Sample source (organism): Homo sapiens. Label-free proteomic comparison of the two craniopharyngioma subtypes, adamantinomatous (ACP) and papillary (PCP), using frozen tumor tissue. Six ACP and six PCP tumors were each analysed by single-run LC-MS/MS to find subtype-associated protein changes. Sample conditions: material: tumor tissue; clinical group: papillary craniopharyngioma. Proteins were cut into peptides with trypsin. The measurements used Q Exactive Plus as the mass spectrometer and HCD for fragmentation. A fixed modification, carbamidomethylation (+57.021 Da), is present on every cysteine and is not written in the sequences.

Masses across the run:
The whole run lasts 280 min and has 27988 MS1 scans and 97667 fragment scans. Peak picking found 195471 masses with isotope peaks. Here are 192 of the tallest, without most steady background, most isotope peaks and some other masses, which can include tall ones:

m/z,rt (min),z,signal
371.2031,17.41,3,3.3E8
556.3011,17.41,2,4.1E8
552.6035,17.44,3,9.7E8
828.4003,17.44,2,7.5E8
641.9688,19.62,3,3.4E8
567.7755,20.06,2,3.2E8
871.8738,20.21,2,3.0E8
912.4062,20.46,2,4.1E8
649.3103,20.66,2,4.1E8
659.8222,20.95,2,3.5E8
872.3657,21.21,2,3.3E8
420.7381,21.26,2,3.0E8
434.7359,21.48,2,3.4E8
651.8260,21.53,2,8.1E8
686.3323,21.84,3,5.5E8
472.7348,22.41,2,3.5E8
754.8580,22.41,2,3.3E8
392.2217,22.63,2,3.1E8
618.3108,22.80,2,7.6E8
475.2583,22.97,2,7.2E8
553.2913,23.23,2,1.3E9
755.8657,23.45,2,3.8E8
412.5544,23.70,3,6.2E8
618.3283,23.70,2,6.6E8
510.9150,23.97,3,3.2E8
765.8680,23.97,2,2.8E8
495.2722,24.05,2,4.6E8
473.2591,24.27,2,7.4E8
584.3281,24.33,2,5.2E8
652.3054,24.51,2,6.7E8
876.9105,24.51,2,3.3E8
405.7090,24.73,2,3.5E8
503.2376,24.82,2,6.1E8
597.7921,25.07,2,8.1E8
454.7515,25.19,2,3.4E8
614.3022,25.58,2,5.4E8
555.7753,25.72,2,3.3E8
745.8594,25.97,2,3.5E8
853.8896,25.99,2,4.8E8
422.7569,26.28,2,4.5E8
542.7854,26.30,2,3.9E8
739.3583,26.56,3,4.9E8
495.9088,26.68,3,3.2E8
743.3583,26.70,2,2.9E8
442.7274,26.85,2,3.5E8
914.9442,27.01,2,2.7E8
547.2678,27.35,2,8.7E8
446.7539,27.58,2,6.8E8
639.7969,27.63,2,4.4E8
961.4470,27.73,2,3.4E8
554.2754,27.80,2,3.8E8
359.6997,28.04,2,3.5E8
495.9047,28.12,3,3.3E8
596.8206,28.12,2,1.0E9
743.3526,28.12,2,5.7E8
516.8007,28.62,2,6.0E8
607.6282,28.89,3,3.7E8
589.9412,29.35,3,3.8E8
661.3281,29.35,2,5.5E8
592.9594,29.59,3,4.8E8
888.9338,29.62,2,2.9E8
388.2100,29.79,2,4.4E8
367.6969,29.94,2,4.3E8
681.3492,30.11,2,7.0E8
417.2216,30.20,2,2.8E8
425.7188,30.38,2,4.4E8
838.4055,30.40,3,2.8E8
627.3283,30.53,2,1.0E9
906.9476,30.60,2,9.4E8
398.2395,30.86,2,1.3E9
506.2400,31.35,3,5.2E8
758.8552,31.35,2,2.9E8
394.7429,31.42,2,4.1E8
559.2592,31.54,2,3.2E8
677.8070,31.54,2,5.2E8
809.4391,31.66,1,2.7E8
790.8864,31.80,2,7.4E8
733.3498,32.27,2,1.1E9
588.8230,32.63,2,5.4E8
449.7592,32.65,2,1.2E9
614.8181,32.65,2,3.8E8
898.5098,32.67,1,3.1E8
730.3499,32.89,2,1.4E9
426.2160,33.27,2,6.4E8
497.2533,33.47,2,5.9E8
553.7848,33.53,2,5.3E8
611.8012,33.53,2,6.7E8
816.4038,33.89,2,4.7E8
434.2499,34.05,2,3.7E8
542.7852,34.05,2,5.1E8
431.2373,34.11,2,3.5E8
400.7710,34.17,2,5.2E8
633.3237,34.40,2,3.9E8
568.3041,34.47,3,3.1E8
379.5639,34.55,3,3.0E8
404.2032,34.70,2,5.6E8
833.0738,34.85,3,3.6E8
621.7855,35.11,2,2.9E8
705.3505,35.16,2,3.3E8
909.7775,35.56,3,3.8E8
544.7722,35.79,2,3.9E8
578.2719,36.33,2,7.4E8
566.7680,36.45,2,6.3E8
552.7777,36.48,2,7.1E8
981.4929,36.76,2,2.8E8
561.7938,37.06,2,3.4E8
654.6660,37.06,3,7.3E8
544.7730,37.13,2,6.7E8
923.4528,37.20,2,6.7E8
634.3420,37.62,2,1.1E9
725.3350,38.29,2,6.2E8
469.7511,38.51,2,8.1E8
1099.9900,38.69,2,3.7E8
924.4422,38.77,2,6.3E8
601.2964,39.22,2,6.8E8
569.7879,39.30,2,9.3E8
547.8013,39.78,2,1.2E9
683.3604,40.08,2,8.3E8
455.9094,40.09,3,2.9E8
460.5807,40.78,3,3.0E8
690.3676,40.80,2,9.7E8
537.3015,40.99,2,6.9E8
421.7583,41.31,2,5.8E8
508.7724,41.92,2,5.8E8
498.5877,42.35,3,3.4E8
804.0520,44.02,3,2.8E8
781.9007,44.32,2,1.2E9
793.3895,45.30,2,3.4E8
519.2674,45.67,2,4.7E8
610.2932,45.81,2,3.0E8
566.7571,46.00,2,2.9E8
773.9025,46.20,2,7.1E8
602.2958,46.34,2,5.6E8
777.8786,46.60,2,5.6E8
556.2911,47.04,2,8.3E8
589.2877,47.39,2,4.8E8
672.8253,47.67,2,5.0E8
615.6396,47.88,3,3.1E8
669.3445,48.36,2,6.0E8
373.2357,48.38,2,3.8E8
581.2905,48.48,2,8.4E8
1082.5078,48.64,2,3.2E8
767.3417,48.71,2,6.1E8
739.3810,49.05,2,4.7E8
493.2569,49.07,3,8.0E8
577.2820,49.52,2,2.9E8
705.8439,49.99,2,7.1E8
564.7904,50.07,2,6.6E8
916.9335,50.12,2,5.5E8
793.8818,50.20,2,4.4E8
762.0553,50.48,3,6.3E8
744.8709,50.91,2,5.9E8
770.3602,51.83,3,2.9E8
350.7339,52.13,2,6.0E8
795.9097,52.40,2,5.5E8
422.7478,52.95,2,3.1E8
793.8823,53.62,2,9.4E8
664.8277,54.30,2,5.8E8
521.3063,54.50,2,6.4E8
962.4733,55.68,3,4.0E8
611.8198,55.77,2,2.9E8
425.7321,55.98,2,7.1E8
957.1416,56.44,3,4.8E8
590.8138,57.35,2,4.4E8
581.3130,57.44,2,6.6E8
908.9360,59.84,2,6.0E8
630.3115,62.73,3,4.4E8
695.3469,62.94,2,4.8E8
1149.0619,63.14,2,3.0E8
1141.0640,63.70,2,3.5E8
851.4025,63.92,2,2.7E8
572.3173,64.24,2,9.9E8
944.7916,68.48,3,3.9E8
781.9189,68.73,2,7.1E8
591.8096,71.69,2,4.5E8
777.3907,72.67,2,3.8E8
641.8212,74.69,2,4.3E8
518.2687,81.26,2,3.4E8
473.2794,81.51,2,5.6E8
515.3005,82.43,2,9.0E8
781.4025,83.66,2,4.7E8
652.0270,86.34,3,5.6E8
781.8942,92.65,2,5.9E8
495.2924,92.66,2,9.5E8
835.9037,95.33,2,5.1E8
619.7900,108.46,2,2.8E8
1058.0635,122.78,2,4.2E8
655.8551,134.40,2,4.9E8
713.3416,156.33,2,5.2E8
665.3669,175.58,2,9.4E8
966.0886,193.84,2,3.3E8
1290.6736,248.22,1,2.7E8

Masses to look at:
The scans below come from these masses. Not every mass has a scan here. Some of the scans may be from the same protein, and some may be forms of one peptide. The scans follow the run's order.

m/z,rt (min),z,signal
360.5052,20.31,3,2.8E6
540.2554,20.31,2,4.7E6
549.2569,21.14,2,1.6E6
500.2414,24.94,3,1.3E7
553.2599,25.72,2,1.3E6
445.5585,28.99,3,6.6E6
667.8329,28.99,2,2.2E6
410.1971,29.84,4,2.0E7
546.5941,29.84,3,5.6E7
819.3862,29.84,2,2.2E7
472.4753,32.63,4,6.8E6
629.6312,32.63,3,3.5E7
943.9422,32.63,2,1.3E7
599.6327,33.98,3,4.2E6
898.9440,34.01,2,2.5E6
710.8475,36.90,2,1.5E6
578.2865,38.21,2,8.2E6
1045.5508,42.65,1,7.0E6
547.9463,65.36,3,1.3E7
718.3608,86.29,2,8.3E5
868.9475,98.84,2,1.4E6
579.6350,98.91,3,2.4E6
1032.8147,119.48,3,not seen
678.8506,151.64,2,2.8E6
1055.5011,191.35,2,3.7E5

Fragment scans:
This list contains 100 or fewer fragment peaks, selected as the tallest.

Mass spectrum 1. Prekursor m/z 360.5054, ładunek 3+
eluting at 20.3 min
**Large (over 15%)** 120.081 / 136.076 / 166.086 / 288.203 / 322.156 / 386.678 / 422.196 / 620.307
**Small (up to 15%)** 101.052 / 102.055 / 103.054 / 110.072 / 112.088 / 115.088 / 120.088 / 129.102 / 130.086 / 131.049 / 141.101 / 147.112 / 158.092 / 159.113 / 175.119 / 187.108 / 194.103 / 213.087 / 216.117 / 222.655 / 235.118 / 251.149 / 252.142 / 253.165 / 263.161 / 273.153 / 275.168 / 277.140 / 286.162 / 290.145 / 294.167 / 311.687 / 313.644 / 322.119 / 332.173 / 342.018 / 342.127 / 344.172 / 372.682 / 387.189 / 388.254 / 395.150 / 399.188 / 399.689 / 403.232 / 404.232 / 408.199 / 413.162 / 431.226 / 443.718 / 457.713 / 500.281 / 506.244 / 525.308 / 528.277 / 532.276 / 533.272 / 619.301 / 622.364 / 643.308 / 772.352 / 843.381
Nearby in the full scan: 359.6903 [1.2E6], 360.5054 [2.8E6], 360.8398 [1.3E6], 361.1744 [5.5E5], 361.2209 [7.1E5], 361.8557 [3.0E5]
Best candidate: HRHPDEAAF 99%
Peak assignments: 166.086 y1, 294.167 b2, 431.226 b3, 216.117 b3++, 528.277 b4, 643.308 b5, 322.156 b5++, 772.352 b6, 386.678 b6++, 843.381 b7, 422.196 b7++, 457.713 b8++, 277.140 b2-NH3, 313.644 b5-NH3++, 403.232 a3, 500.281 a4, 213.087 internal PD, 235.118 internal HP, 342.127 internal PDE, 506.244 internal RHPD, 102.055 imm. E, 110.072 imm. H, 112.088 imm. R-NH3, 120.081 imm. F

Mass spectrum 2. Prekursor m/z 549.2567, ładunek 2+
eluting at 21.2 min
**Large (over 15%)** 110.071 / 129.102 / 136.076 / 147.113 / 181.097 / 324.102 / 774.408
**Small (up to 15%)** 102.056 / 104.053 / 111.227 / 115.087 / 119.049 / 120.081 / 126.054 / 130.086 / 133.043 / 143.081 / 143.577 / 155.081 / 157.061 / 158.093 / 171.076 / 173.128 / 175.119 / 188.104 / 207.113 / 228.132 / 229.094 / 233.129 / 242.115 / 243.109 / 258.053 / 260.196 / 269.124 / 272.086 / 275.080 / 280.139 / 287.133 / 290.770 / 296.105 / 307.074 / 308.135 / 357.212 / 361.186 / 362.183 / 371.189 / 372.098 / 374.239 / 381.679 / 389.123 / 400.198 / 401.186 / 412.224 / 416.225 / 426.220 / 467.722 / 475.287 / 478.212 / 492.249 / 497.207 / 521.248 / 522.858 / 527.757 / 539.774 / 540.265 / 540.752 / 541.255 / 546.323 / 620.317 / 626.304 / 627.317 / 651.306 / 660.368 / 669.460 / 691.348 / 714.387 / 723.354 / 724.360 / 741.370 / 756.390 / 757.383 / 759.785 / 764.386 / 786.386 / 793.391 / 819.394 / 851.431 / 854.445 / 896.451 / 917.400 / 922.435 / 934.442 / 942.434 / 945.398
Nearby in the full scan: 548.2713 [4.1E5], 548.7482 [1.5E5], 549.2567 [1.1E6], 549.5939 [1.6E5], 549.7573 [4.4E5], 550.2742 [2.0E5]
Best candidate: YCNNATNLK 99%
Peak assignments: 147.113 y1, 260.196 y2, 374.239 y3, 475.287 y4, 546.323 y5, 660.368 y6, 774.408 y7, 934.442 y8, 467.722 y8++, 324.102 b2, 129.102 y1-H2O, 130.086 y1-NH3, 357.212 y3-NH3, 756.390 y7-H2O, 757.383 y7-NH3, 296.105 a2, 228.132 internal NL, 229.094 internal NN, 269.124 internal NAT-H2O, 275.080 internal CN, 287.133 internal NAT, 389.123 internal CNN, 133.043 imm. C(cam), 136.076 imm. Y

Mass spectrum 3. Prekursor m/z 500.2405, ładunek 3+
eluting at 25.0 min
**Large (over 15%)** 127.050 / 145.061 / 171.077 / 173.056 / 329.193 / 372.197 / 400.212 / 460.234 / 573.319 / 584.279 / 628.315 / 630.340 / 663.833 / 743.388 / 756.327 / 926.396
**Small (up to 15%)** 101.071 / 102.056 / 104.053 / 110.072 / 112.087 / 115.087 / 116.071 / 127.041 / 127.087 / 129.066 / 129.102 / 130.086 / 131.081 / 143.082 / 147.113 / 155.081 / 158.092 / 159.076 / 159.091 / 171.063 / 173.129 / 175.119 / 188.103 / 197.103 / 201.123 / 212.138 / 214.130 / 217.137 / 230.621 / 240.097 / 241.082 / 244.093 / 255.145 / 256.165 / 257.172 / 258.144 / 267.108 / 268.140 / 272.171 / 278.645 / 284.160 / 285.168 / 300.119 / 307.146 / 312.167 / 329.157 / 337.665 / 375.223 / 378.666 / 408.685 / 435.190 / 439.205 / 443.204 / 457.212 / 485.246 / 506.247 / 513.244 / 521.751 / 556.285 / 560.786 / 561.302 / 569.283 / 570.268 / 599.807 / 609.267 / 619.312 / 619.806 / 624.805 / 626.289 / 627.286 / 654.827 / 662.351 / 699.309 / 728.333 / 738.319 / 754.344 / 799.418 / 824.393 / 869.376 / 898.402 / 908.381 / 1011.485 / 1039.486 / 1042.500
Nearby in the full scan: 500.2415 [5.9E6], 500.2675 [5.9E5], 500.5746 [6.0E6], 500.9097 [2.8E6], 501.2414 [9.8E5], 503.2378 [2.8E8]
Best candidate: unassigned

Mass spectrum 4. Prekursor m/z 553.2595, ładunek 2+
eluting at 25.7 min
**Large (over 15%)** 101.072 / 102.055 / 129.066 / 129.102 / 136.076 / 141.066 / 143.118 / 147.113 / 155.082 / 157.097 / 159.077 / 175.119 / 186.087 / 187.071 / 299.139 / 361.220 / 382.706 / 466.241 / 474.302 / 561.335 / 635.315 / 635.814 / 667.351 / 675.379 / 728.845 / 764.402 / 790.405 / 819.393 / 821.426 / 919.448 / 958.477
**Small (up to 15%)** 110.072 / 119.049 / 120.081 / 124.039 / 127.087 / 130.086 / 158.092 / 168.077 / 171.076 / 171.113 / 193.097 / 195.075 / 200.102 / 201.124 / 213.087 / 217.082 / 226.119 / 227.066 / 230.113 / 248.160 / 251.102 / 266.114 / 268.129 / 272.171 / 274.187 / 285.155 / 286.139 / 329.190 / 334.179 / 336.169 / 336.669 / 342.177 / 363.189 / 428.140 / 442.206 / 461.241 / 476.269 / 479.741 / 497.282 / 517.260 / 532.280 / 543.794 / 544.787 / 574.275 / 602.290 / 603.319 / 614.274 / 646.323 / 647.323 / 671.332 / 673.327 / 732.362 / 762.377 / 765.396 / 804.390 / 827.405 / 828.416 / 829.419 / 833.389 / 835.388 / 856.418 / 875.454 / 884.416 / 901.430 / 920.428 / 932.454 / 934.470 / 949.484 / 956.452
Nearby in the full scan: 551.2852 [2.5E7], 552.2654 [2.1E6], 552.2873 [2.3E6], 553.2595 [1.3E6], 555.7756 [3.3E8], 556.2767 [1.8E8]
Best candidate: GEEDNSLSVR 99%
Peak assignments: 175.119 y1, 274.187 y2, 361.220 y3, 474.302 y4, 561.335 y5, 675.379 y6, 790.405 y7, 919.448 y8, 187.071 b2, 158.092 y1-NH3, 329.190 y6-H2O++, 901.430 y8-H2O, 159.077 a2, 102.055 imm. E

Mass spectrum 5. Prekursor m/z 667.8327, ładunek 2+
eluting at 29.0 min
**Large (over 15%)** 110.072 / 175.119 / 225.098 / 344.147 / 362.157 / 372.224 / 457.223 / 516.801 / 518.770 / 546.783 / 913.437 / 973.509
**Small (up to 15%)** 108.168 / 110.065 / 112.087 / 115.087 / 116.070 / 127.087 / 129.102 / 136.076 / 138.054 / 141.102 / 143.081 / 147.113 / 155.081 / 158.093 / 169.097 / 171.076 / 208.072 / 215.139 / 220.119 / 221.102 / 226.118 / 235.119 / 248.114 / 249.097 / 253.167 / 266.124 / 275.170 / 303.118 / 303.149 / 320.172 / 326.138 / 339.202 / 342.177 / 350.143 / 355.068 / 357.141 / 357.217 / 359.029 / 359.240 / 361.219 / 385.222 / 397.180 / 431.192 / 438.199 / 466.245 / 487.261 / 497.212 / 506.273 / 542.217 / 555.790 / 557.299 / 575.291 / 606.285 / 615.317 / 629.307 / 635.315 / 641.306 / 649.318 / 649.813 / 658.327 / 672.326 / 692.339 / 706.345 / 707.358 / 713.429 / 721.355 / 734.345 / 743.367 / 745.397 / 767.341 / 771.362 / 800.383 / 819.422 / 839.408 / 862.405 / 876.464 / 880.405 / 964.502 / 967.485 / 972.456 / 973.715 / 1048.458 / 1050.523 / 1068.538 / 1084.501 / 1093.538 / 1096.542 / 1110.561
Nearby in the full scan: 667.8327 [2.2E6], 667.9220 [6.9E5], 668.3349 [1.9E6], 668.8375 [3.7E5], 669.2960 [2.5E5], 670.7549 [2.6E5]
Best candidate: SHHPGIAEFPSR 99%
Peak assignments: 175.119 y1, 506.273 y4, 635.315 y5, 706.345 y6, 819.422 y7, 876.464 y8, 973.509 y9, 487.261 y9++, 1110.561 y10, 555.790 y10++, 225.098 b2, 362.157 b3, 629.307 b6, 158.093 y1-NH3, 342.177 y3-NH3, 1093.538 y10-NH3, 546.783 y10-H2O++, 615.317 y11-H2O++, 344.147 b3-H2O, 127.087 internal PG-CO, 155.081 internal PG, 235.119 internal HP, 339.202 internal PGIA, 110.072 imm. H, 112.087 imm. R-NH3

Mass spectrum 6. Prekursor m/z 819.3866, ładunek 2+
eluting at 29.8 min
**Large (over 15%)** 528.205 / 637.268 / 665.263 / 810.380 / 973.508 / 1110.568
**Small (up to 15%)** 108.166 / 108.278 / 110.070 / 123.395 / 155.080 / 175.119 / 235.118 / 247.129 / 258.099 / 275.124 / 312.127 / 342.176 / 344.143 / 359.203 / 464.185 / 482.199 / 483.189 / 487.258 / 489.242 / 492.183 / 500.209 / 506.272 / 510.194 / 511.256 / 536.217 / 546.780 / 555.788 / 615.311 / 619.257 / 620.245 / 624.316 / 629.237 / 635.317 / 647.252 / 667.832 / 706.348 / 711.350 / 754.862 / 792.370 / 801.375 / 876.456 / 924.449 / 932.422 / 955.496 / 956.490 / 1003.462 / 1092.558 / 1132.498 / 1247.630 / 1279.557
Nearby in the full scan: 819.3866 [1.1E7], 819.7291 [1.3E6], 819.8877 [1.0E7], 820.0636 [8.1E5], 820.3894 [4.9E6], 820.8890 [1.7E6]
Against scan 5, the neutral mass is about 303.11 Da heavier. Shared peaks include scan 5's y4, y5, y6, y8, y9, y9++, y10 and y10++. Shifted by that mass: scan 5's b2 to 528.205 (b5 here), b3 to 665.263 (b6 here), b6 to 932.422 (b9 here).
Best candidate: ESSSHHPGIAEFPSR 99%
Peak assignments: 175.119 y1, 359.203 y3, 506.272 y4, 635.317 y5, 706.348 y6, 876.456 y8, 973.508 y9, 487.258 y9++, 1110.568 y10, 555.788 y10++, 1247.630 y11, 624.316 y11++, 667.832 y12++, 711.350 y13++, 754.862 y14++, 528.205 b5, 665.263 b6, 932.422 b9, 1003.462 b10, 1132.498 b11, 1279.557 b12, 342.176 y3-NH3, 489.242 y4-NH3, 955.496 y9-H2O, 956.490 y9-NH3, 1092.558 y10-H2O, 546.780 y10-H2O++, 615.311 y11-H2O++, 510.194 b5-H2O, 647.252 b6-H2O, 500.209 a5, 637.268 a6, 810.380 precursor-H2O++, 155.080 internal PG, 235.118 internal HP, 247.129 internal HH-CO, 275.124 internal HH, 312.127 internal SSH, 110.070 imm. H

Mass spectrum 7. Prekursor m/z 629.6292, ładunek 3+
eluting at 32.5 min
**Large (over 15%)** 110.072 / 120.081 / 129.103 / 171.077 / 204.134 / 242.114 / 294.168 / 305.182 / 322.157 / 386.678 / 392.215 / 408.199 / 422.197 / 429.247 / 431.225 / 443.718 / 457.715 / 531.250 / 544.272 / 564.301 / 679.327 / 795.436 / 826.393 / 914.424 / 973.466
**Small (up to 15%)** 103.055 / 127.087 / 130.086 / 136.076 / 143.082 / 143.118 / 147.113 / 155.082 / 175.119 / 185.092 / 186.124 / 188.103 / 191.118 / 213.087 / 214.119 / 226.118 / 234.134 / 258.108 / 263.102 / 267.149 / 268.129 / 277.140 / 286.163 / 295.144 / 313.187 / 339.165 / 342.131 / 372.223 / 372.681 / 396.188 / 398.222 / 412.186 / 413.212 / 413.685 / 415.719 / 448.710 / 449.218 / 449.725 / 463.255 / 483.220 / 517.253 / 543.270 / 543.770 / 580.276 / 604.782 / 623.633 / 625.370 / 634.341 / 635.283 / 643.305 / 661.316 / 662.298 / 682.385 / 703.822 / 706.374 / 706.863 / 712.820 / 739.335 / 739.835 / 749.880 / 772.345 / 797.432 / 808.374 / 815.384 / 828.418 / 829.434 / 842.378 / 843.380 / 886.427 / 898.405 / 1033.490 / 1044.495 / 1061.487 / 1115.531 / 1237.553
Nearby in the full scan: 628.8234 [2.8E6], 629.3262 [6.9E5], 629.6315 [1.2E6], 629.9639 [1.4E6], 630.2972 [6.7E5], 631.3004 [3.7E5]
Against scan 1, the neutral mass is about 807.37 Da heavier. Recurring here: scan 1's b3, b5, b5++, b6, b6++, b7, b7++ and b8++. Moved by the same mass: scan 1's y1 to 973.466 (y9 here).
Best candidate: HRHPDEAAFFDTASTGK 99%
Peak assignments: 147.113 y1, 204.134 y2, 305.182 y3, 392.215 y4, 463.255 y5, 564.301 y6, 679.327 y7, 826.393 y8, 973.466 y9, 1044.495 y10, 1115.531 y11, 294.168 b2, 431.225 b3, 643.305 b5, 322.157 b5++, 772.345 b6, 386.678 b6++, 843.380 b7, 422.197 b7++, 914.424 b8, 457.715 b8++, 1061.487 b9, 531.250 b9++, 604.782 b10++, 662.298 b11++, 712.820 b12++, 842.378 b15++, 129.103 y1-H2O, 130.086 y1-NH3, 186.124 y2-H2O, 661.316 y7-H2O, 808.374 y8-H2O, 277.140 b2-NH3, 413.212 b3-H2O, 413.685 b7-NH3++, 448.710 b8-H2O++, 703.822 b12-H2O++, 739.335 b13-H2O++, 739.835 b13-NH3++, 886.427 a8, 1033.490 a9, 623.633 precursor-H2O+++, 143.082 internal AA, 185.092 internal PD-CO, 213.087 internal PD, 263.102 internal FD, 267.149 internal FF-CO, 295.144 internal FF, 342.131 internal PDE, 110.072 imm. H, 120.081 imm. F

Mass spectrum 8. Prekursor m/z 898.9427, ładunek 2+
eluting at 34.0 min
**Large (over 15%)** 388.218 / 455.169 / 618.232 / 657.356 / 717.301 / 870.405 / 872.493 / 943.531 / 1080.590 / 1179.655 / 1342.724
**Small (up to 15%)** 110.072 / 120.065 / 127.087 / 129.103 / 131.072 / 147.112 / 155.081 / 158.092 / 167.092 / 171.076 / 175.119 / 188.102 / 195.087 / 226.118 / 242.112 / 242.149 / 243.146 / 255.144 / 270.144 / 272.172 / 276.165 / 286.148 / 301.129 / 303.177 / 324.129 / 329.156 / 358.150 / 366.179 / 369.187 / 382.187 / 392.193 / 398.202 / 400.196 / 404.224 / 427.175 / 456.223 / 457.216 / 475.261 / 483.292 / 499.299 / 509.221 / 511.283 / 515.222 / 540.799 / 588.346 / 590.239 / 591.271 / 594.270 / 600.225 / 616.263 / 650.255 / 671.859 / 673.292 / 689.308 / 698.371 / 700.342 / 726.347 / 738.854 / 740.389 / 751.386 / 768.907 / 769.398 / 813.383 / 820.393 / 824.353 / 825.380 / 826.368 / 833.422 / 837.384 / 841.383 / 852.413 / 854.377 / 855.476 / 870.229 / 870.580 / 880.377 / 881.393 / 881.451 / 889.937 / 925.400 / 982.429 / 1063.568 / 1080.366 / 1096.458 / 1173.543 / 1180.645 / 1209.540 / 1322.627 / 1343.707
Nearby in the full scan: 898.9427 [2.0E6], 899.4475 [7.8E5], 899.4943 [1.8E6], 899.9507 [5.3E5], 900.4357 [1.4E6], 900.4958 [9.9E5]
Best candidate: MEGHYVHAGNIIATQR 99%
Peak assignments: 175.119 y1, 303.177 y2, 404.224 y3, 475.261 y4, 588.346 y5, 872.493 y8, 943.531 y9, 1080.590 y10, 540.799 y10++, 1179.655 y11, 1342.724 y12, 671.859 y12++, 740.389 y13++, 768.907 y14++, 833.422 y15++, 455.169 b4, 618.232 b5, 717.301 b6, 925.400 b8, 1096.458 b10, 1209.540 b11, 1322.627 b12, 158.092 y1-NH3, 286.148 y2-NH3, 1063.568 y10-NH3, 600.225 b5-H2O, 738.854 b14-H2O++, 427.175 a4, 590.239 a5, 689.308 a6, 889.937 precursor-H2O++, 167.092 internal GH-CO, 195.087 internal GH, 301.129 internal HY, 324.129 internal EGH, 358.150 internal GHY, 400.196 internal HYV, 457.216 internal GHYV, 110.072 imm. H

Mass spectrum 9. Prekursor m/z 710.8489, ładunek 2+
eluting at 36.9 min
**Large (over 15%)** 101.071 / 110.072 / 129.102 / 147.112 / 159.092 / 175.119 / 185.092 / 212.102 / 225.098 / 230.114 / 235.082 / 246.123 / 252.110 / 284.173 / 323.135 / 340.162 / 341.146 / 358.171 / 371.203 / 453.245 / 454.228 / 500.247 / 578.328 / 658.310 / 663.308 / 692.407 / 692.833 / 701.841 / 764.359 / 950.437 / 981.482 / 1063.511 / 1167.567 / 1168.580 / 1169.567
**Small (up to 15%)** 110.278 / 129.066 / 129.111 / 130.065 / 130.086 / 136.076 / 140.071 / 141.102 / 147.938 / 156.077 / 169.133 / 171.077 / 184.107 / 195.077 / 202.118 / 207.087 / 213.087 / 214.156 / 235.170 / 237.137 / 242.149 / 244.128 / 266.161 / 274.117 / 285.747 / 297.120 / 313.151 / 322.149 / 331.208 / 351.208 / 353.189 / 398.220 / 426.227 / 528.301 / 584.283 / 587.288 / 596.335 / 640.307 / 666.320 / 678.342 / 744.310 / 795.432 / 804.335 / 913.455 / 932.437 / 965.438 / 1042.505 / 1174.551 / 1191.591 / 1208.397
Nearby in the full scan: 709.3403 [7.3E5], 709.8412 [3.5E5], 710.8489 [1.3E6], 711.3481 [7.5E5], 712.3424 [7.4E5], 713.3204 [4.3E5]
Best candidate: QTQLWTYESHK 99%
Peak assignments: 147.112 y1, 284.173 y2, 371.203 y3, 500.247 y4, 663.308 y5, 764.359 y6, 950.437 y7, 1063.511 y8, 1191.591 y9, 230.114 b2, 358.171 b3, 129.102 y1-H2O, 130.086 y1-NH3, 266.161 y2-H2O, 353.189 y3-H2O, 932.437 y7-H2O, 1174.551 y9-NH3, 587.288 y9-H2O++, 212.102 b2-H2O, 213.087 b2-NH3, 340.162 b3-H2O, 341.146 b3-NH3, 453.245 b4-H2O, 454.228 b4-NH3, 640.307 b5-NH3, 101.071 a1, 202.118 a2, 701.841 precursor-H2O++, 207.087 internal SH-H2O, 214.156 internal QL-CO, 225.098 internal SH, 242.149 internal QL, 110.072 imm. H, 136.076 imm. Y, 159.092 imm. W

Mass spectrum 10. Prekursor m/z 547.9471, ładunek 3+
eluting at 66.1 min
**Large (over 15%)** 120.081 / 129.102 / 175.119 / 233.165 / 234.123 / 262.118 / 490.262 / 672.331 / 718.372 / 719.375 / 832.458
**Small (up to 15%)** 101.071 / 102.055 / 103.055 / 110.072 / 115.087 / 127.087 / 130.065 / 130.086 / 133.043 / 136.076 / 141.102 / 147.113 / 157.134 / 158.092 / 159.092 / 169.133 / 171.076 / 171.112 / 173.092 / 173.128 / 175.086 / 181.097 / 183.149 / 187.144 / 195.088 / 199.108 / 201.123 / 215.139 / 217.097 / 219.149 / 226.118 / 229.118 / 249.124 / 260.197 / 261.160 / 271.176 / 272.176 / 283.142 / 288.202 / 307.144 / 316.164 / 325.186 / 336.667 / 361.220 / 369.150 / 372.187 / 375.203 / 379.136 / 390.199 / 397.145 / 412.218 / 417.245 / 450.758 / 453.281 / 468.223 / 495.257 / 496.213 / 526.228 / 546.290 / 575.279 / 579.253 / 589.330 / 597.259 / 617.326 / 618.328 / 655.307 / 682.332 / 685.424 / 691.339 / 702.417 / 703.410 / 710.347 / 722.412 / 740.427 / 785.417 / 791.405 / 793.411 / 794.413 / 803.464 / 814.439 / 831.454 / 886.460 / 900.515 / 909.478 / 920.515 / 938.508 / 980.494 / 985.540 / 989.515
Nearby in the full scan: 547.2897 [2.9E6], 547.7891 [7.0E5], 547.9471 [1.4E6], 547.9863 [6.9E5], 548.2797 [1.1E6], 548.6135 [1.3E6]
Best candidate: unidentified

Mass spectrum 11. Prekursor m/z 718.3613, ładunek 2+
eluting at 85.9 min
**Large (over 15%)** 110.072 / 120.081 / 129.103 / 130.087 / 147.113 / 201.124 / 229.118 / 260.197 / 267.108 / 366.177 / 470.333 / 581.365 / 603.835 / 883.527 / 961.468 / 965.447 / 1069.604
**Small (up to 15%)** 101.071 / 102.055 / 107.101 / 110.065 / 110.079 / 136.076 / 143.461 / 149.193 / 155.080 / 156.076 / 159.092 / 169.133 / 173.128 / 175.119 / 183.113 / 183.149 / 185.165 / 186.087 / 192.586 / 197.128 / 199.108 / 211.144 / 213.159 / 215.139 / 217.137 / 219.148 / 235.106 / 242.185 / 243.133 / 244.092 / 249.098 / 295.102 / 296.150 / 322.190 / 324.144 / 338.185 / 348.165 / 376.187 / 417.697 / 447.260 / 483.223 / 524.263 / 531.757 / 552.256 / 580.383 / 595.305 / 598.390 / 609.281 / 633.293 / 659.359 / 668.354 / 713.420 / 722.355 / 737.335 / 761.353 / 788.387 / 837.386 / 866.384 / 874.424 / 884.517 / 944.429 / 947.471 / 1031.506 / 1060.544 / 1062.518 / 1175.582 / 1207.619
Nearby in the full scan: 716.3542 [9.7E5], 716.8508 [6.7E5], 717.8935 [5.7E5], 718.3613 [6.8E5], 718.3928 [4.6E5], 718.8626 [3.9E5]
Best candidate: LDFVSLQQENSR 99%
Peak assignments: 175.119 y1, 633.293 y5, 761.353 y6, 961.468 y8, 1207.619 y10, 229.118 b2, 376.187 b3, 595.305 y10-H2O++, 201.124 a2, 101.071 imm. Q, 102.055 imm. E, 120.081 imm. F
Likely also present: VEHWGLDQPLLK/2 at m/z 717.89, with 147.113 y1, 260.197 y2, 366.177 b3, 470.333 y4, 552.256 b4, 598.390 y5, 609.281 b5, 713.420 y6, 837.386 b7, 883.527 y8, 965.447 b8, 1069.604 y9, 1175.582 b10

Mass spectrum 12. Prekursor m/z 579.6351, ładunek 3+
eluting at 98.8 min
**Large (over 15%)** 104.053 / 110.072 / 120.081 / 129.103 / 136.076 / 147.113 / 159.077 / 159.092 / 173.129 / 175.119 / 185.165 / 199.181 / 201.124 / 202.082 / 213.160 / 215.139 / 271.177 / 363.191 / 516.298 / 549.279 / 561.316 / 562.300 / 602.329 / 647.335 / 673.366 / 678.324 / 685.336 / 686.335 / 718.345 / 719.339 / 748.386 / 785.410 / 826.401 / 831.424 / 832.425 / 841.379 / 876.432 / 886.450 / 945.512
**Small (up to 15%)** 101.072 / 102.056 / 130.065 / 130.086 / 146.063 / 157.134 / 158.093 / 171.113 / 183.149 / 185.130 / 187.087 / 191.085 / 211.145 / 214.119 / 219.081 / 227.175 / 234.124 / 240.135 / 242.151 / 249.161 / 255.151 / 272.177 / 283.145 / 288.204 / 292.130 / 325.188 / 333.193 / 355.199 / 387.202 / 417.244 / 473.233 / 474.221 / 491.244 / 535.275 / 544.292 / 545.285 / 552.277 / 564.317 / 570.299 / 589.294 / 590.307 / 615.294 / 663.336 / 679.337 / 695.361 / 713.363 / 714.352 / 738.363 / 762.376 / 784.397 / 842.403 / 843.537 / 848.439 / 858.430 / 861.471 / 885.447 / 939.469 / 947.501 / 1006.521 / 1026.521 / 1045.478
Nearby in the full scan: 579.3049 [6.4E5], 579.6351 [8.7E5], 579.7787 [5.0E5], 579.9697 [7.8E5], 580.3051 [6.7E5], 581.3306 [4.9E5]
Best candidate: EKNPLMYLTGVQTDK 99%
Peak assignments: 147.113 y1, 363.191 y3, 491.244 y4, 590.307 y5, 647.335 y6, 748.386 y7, 861.471 y8, 713.363 b6, 876.432 b7, 129.103 y1-H2O, 130.086 y1-NH3, 473.233 y4-H2O, 474.221 y4-NH3, 1006.521 y9-H2O, 240.135 b2-H2O, 564.317 b5-H2O, 695.361 b6-H2O, 858.430 b7-H2O, 679.337 b12-NH3++, 102.056 a1, 848.439 a7, 325.188 internal NPL, 101.072 imm. Q, 104.053 imm. M, 136.076 imm. Y

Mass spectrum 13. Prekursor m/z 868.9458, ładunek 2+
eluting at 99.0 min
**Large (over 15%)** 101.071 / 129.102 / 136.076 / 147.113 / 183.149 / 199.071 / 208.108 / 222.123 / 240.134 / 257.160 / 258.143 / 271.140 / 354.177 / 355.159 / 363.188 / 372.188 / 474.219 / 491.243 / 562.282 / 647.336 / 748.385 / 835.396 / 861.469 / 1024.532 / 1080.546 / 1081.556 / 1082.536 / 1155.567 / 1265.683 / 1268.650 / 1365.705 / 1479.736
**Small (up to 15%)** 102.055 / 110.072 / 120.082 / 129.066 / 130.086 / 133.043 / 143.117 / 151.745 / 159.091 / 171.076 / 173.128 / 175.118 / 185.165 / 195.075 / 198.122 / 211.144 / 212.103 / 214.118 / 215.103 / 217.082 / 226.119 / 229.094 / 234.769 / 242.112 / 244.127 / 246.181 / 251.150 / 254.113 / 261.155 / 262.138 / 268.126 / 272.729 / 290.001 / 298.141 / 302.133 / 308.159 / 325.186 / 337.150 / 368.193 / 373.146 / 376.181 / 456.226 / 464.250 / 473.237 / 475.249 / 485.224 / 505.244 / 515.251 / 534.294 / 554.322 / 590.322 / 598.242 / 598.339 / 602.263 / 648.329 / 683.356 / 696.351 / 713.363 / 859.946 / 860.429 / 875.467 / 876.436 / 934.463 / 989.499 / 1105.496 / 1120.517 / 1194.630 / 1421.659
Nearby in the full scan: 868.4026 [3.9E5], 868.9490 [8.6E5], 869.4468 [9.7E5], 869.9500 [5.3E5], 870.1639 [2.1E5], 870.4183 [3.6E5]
Same neutral mass as scan 12, at another charge and at about the same time. The peaks in common include scan 12's b6, b7, y1, y3, y4, y6, y7 and y8.
Best candidate: EKNPLMYLTGVQTDK 99%
Peak assignments: 147.113 y1, 262.138 y2, 363.188 y3, 491.243 y4, 590.322 y5, 647.336 y6, 748.385 y7, 861.469 y8, 1024.532 y9, 1155.567 y10, 1268.650 y11, 1365.705 y12, 683.356 y12++, 1479.736 y13, 258.143 b2, 372.188 b3, 713.363 b6, 876.436 b7, 989.499 b8, 129.102 y1-H2O, 130.086 y1-NH3, 244.127 y2-H2O, 473.237 y4-H2O, 474.219 y4-NH3, 240.134 b2-H2O, 354.177 b3-H2O, 355.159 b3-NH3, 102.055 a1, 859.946 precursor-H2O++, 860.429 precursor-NH3++, 183.149 internal PL-CO, 199.071 internal TD-H2O, 211.144 internal PL, 212.103 internal NP, 217.082 internal TD, 325.186 internal NPL, 456.226 internal NPLM, 505.244 internal PLMY, 101.071 imm. Q, 136.076 imm. Y

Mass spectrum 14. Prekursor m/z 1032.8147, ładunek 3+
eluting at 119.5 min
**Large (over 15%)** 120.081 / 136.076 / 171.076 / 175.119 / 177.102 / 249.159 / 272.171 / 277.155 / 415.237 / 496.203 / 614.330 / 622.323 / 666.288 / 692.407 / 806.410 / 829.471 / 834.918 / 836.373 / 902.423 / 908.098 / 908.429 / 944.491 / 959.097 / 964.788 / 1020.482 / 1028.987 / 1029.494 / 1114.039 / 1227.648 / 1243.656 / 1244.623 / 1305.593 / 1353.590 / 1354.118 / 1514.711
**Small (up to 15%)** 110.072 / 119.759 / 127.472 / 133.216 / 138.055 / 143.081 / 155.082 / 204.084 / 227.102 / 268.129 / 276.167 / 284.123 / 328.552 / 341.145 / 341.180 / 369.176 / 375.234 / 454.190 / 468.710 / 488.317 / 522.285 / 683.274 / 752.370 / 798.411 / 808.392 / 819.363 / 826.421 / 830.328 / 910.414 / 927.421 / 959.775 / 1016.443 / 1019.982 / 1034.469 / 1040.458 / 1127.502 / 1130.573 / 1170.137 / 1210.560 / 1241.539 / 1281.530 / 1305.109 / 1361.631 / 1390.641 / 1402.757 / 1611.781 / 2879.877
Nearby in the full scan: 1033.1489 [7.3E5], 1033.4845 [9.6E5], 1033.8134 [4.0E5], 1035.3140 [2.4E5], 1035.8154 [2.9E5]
Best candidate: GFP[+15.9949]GP[+15.9949]P[+15.9949]GPDGLPGSM[+15.9949]GP[+15.9949]P[+15.9949]GTPSVDHGFLVTR 60%; GFP[+15.9949]GP[+15.9949]P[+15.9949]GPDGLPGSM[+15.9949]GPP[+15.9949]GTP[+15.9949]SVDHGFLVTR 10%
Peak assignments (best match): 175.119 y1, 276.167 y2, 375.234 y3, 488.317 y4, 692.407 y6, 829.471 y7, 415.237 y7++, 944.491 y8, 522.285 y9++, 1130.573 y10, 1227.648 y11, 614.330 y11++, 1611.781 y15, 806.410 y15++, 834.918 y16++, 908.429 y17++, 1028.987 y20++, 1114.039 y22++, 1305.109 y26++, 964.788 y29+++, 1040.458 b11, 1019.982 y20-H2O++, 1020.482 y20-NH3++, 177.102 a2, 143.081 internal P[+15.9949]G-CO, 155.082 internal GP, 171.076 internal P[+15.9949]G, 227.102 internal P[+15.9949]P[+15.9949], 268.129 internal P[+15.9949]GP, 284.123 internal P[+15.9949]GP[+15.9949], 341.145 internal GP[+15.9949]P[+15.9949]G, 369.176 internal P[+15.9949]GTP, 454.190 internal P[+15.9949]GP[+15.9949]P[+15.9949]G, 496.203 internal P[+15.9949]P[+15.9949]GPD, 110.072 imm. H, 120.081 imm. F, 1029.494 y20++ 13C

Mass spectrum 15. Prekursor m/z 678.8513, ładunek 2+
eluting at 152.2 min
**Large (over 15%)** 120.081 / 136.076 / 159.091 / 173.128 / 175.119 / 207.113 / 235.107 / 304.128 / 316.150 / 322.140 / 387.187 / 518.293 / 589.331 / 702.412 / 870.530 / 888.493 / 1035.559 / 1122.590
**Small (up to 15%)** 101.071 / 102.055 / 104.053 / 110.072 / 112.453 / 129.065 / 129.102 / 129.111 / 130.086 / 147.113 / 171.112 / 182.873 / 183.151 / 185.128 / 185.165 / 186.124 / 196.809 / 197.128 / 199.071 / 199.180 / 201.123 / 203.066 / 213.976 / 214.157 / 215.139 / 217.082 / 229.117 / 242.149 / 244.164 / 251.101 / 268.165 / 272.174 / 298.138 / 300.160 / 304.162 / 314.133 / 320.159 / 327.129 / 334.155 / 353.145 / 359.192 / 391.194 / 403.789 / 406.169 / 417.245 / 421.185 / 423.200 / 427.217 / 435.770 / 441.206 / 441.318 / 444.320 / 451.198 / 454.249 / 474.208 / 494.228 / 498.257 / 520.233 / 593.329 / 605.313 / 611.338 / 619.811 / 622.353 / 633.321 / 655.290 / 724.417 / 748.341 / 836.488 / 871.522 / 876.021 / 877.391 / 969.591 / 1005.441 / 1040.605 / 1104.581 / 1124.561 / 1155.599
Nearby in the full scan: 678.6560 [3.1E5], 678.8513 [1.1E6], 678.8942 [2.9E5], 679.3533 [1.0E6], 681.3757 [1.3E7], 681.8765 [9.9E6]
Best candidate: AYSFWLATIER 99%
Peak assignments: 175.119 y1, 304.162 y2, 417.245 y3, 518.293 y4, 589.331 y5, 702.412 y6, 888.493 y7, 1035.559 y8, 1122.590 y9, 235.107 b2, 322.140 b3, 655.290 b5, 1104.581 y9-H2O, 304.128 b3-H2O, 451.198 b4-H2O, 207.113 a2, 185.128 internal LA, 197.128 internal TI-H2O, 215.139 internal TI, 251.101 internal YS, 334.155 internal FW, 421.185 internal SFW, 102.055 imm. E, 120.081 imm. F, 136.076 imm. Y, 159.091 imm. W

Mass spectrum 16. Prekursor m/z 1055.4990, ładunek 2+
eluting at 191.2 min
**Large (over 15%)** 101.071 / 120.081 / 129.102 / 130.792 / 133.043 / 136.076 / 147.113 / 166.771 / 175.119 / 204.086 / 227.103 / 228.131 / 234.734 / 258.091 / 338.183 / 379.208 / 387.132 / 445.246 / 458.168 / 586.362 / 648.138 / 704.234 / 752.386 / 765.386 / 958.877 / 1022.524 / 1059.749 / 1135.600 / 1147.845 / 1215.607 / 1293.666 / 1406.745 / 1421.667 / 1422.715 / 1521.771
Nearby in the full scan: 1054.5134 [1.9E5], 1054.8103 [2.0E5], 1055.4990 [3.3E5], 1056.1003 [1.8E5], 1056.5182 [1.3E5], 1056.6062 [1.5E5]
Best candidate: CPEAMDLGTLSGIGTLDGFR 99%
Peak assignments: 175.119 y1, 379.208 y3, 765.386 y7, 1022.524 y10, 1135.600 y11, 1293.666 y13, 1406.745 y14, 1521.771 y15, 258.091 b2, 387.132 b3, 458.168 b4, 704.234 b6, 752.386 y15-H2O++, 133.043 a1, 227.103 internal PE, 228.131 internal GIG, 120.081 imm. F

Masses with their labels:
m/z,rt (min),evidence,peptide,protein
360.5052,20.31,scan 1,HRHPDEAAF,FGA
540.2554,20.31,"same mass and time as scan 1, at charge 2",HRHPDEAAF,FGA
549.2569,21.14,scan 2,YCNNATNLK,CYBB
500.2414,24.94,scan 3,unknown,-
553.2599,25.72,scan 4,GEEDNSLSVR,CD82
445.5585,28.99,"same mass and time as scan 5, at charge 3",SHHPGIAEFPSR,FGA
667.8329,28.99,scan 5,SHHPGIAEFPSR,FGA
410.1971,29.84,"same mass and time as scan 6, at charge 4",ESSSHHPGIAEFPSR,FGA
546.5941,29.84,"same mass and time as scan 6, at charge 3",ESSSHHPGIAEFPSR,FGA
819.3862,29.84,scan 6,ESSSHHPGIAEFPSR,FGA
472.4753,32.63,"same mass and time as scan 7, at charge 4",HRHPDEAAFFDTASTGK,FGA
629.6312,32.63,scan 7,HRHPDEAAFFDTASTGK,FGA
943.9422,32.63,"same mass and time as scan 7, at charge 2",HRHPDEAAFFDTASTGK,FGA
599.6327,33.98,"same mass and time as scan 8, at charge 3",MEGHYVHAGNIIATQR,MRPL27
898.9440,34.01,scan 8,MEGHYVHAGNIIATQR,MRPL27
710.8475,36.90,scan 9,QTQLWTYESHK,SLC25A40
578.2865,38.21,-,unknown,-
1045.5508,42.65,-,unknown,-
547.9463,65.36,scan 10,unknown,-
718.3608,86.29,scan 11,LDFVSLQQENSR,DST
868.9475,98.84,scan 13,EKNPLMYLTGVQTDK,ITGA2
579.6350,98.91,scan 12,EKNPLMYLTGVQTDK,ITGA2
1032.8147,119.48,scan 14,GFP[+15.9949]GP[+15.9949]P[+15.9949]GPDGLPGSM[+15.9949]GP[+15.9949]P[+15.9949]GTPSVDHGFLVTR (uncertain),"COL4A1, if the peptide is right"
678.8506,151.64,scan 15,AYSFWLATIER,COL4A1
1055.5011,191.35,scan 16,CPEAMDLGTLSGIGTLDGFR,FGA

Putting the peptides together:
- Scans 1, 5, 6, 7 and 16: 5 peptides of Fibrinogen alpha chain (FGA, P02671). These scans cover residues 491-527 and 559-573 of its 866 residues.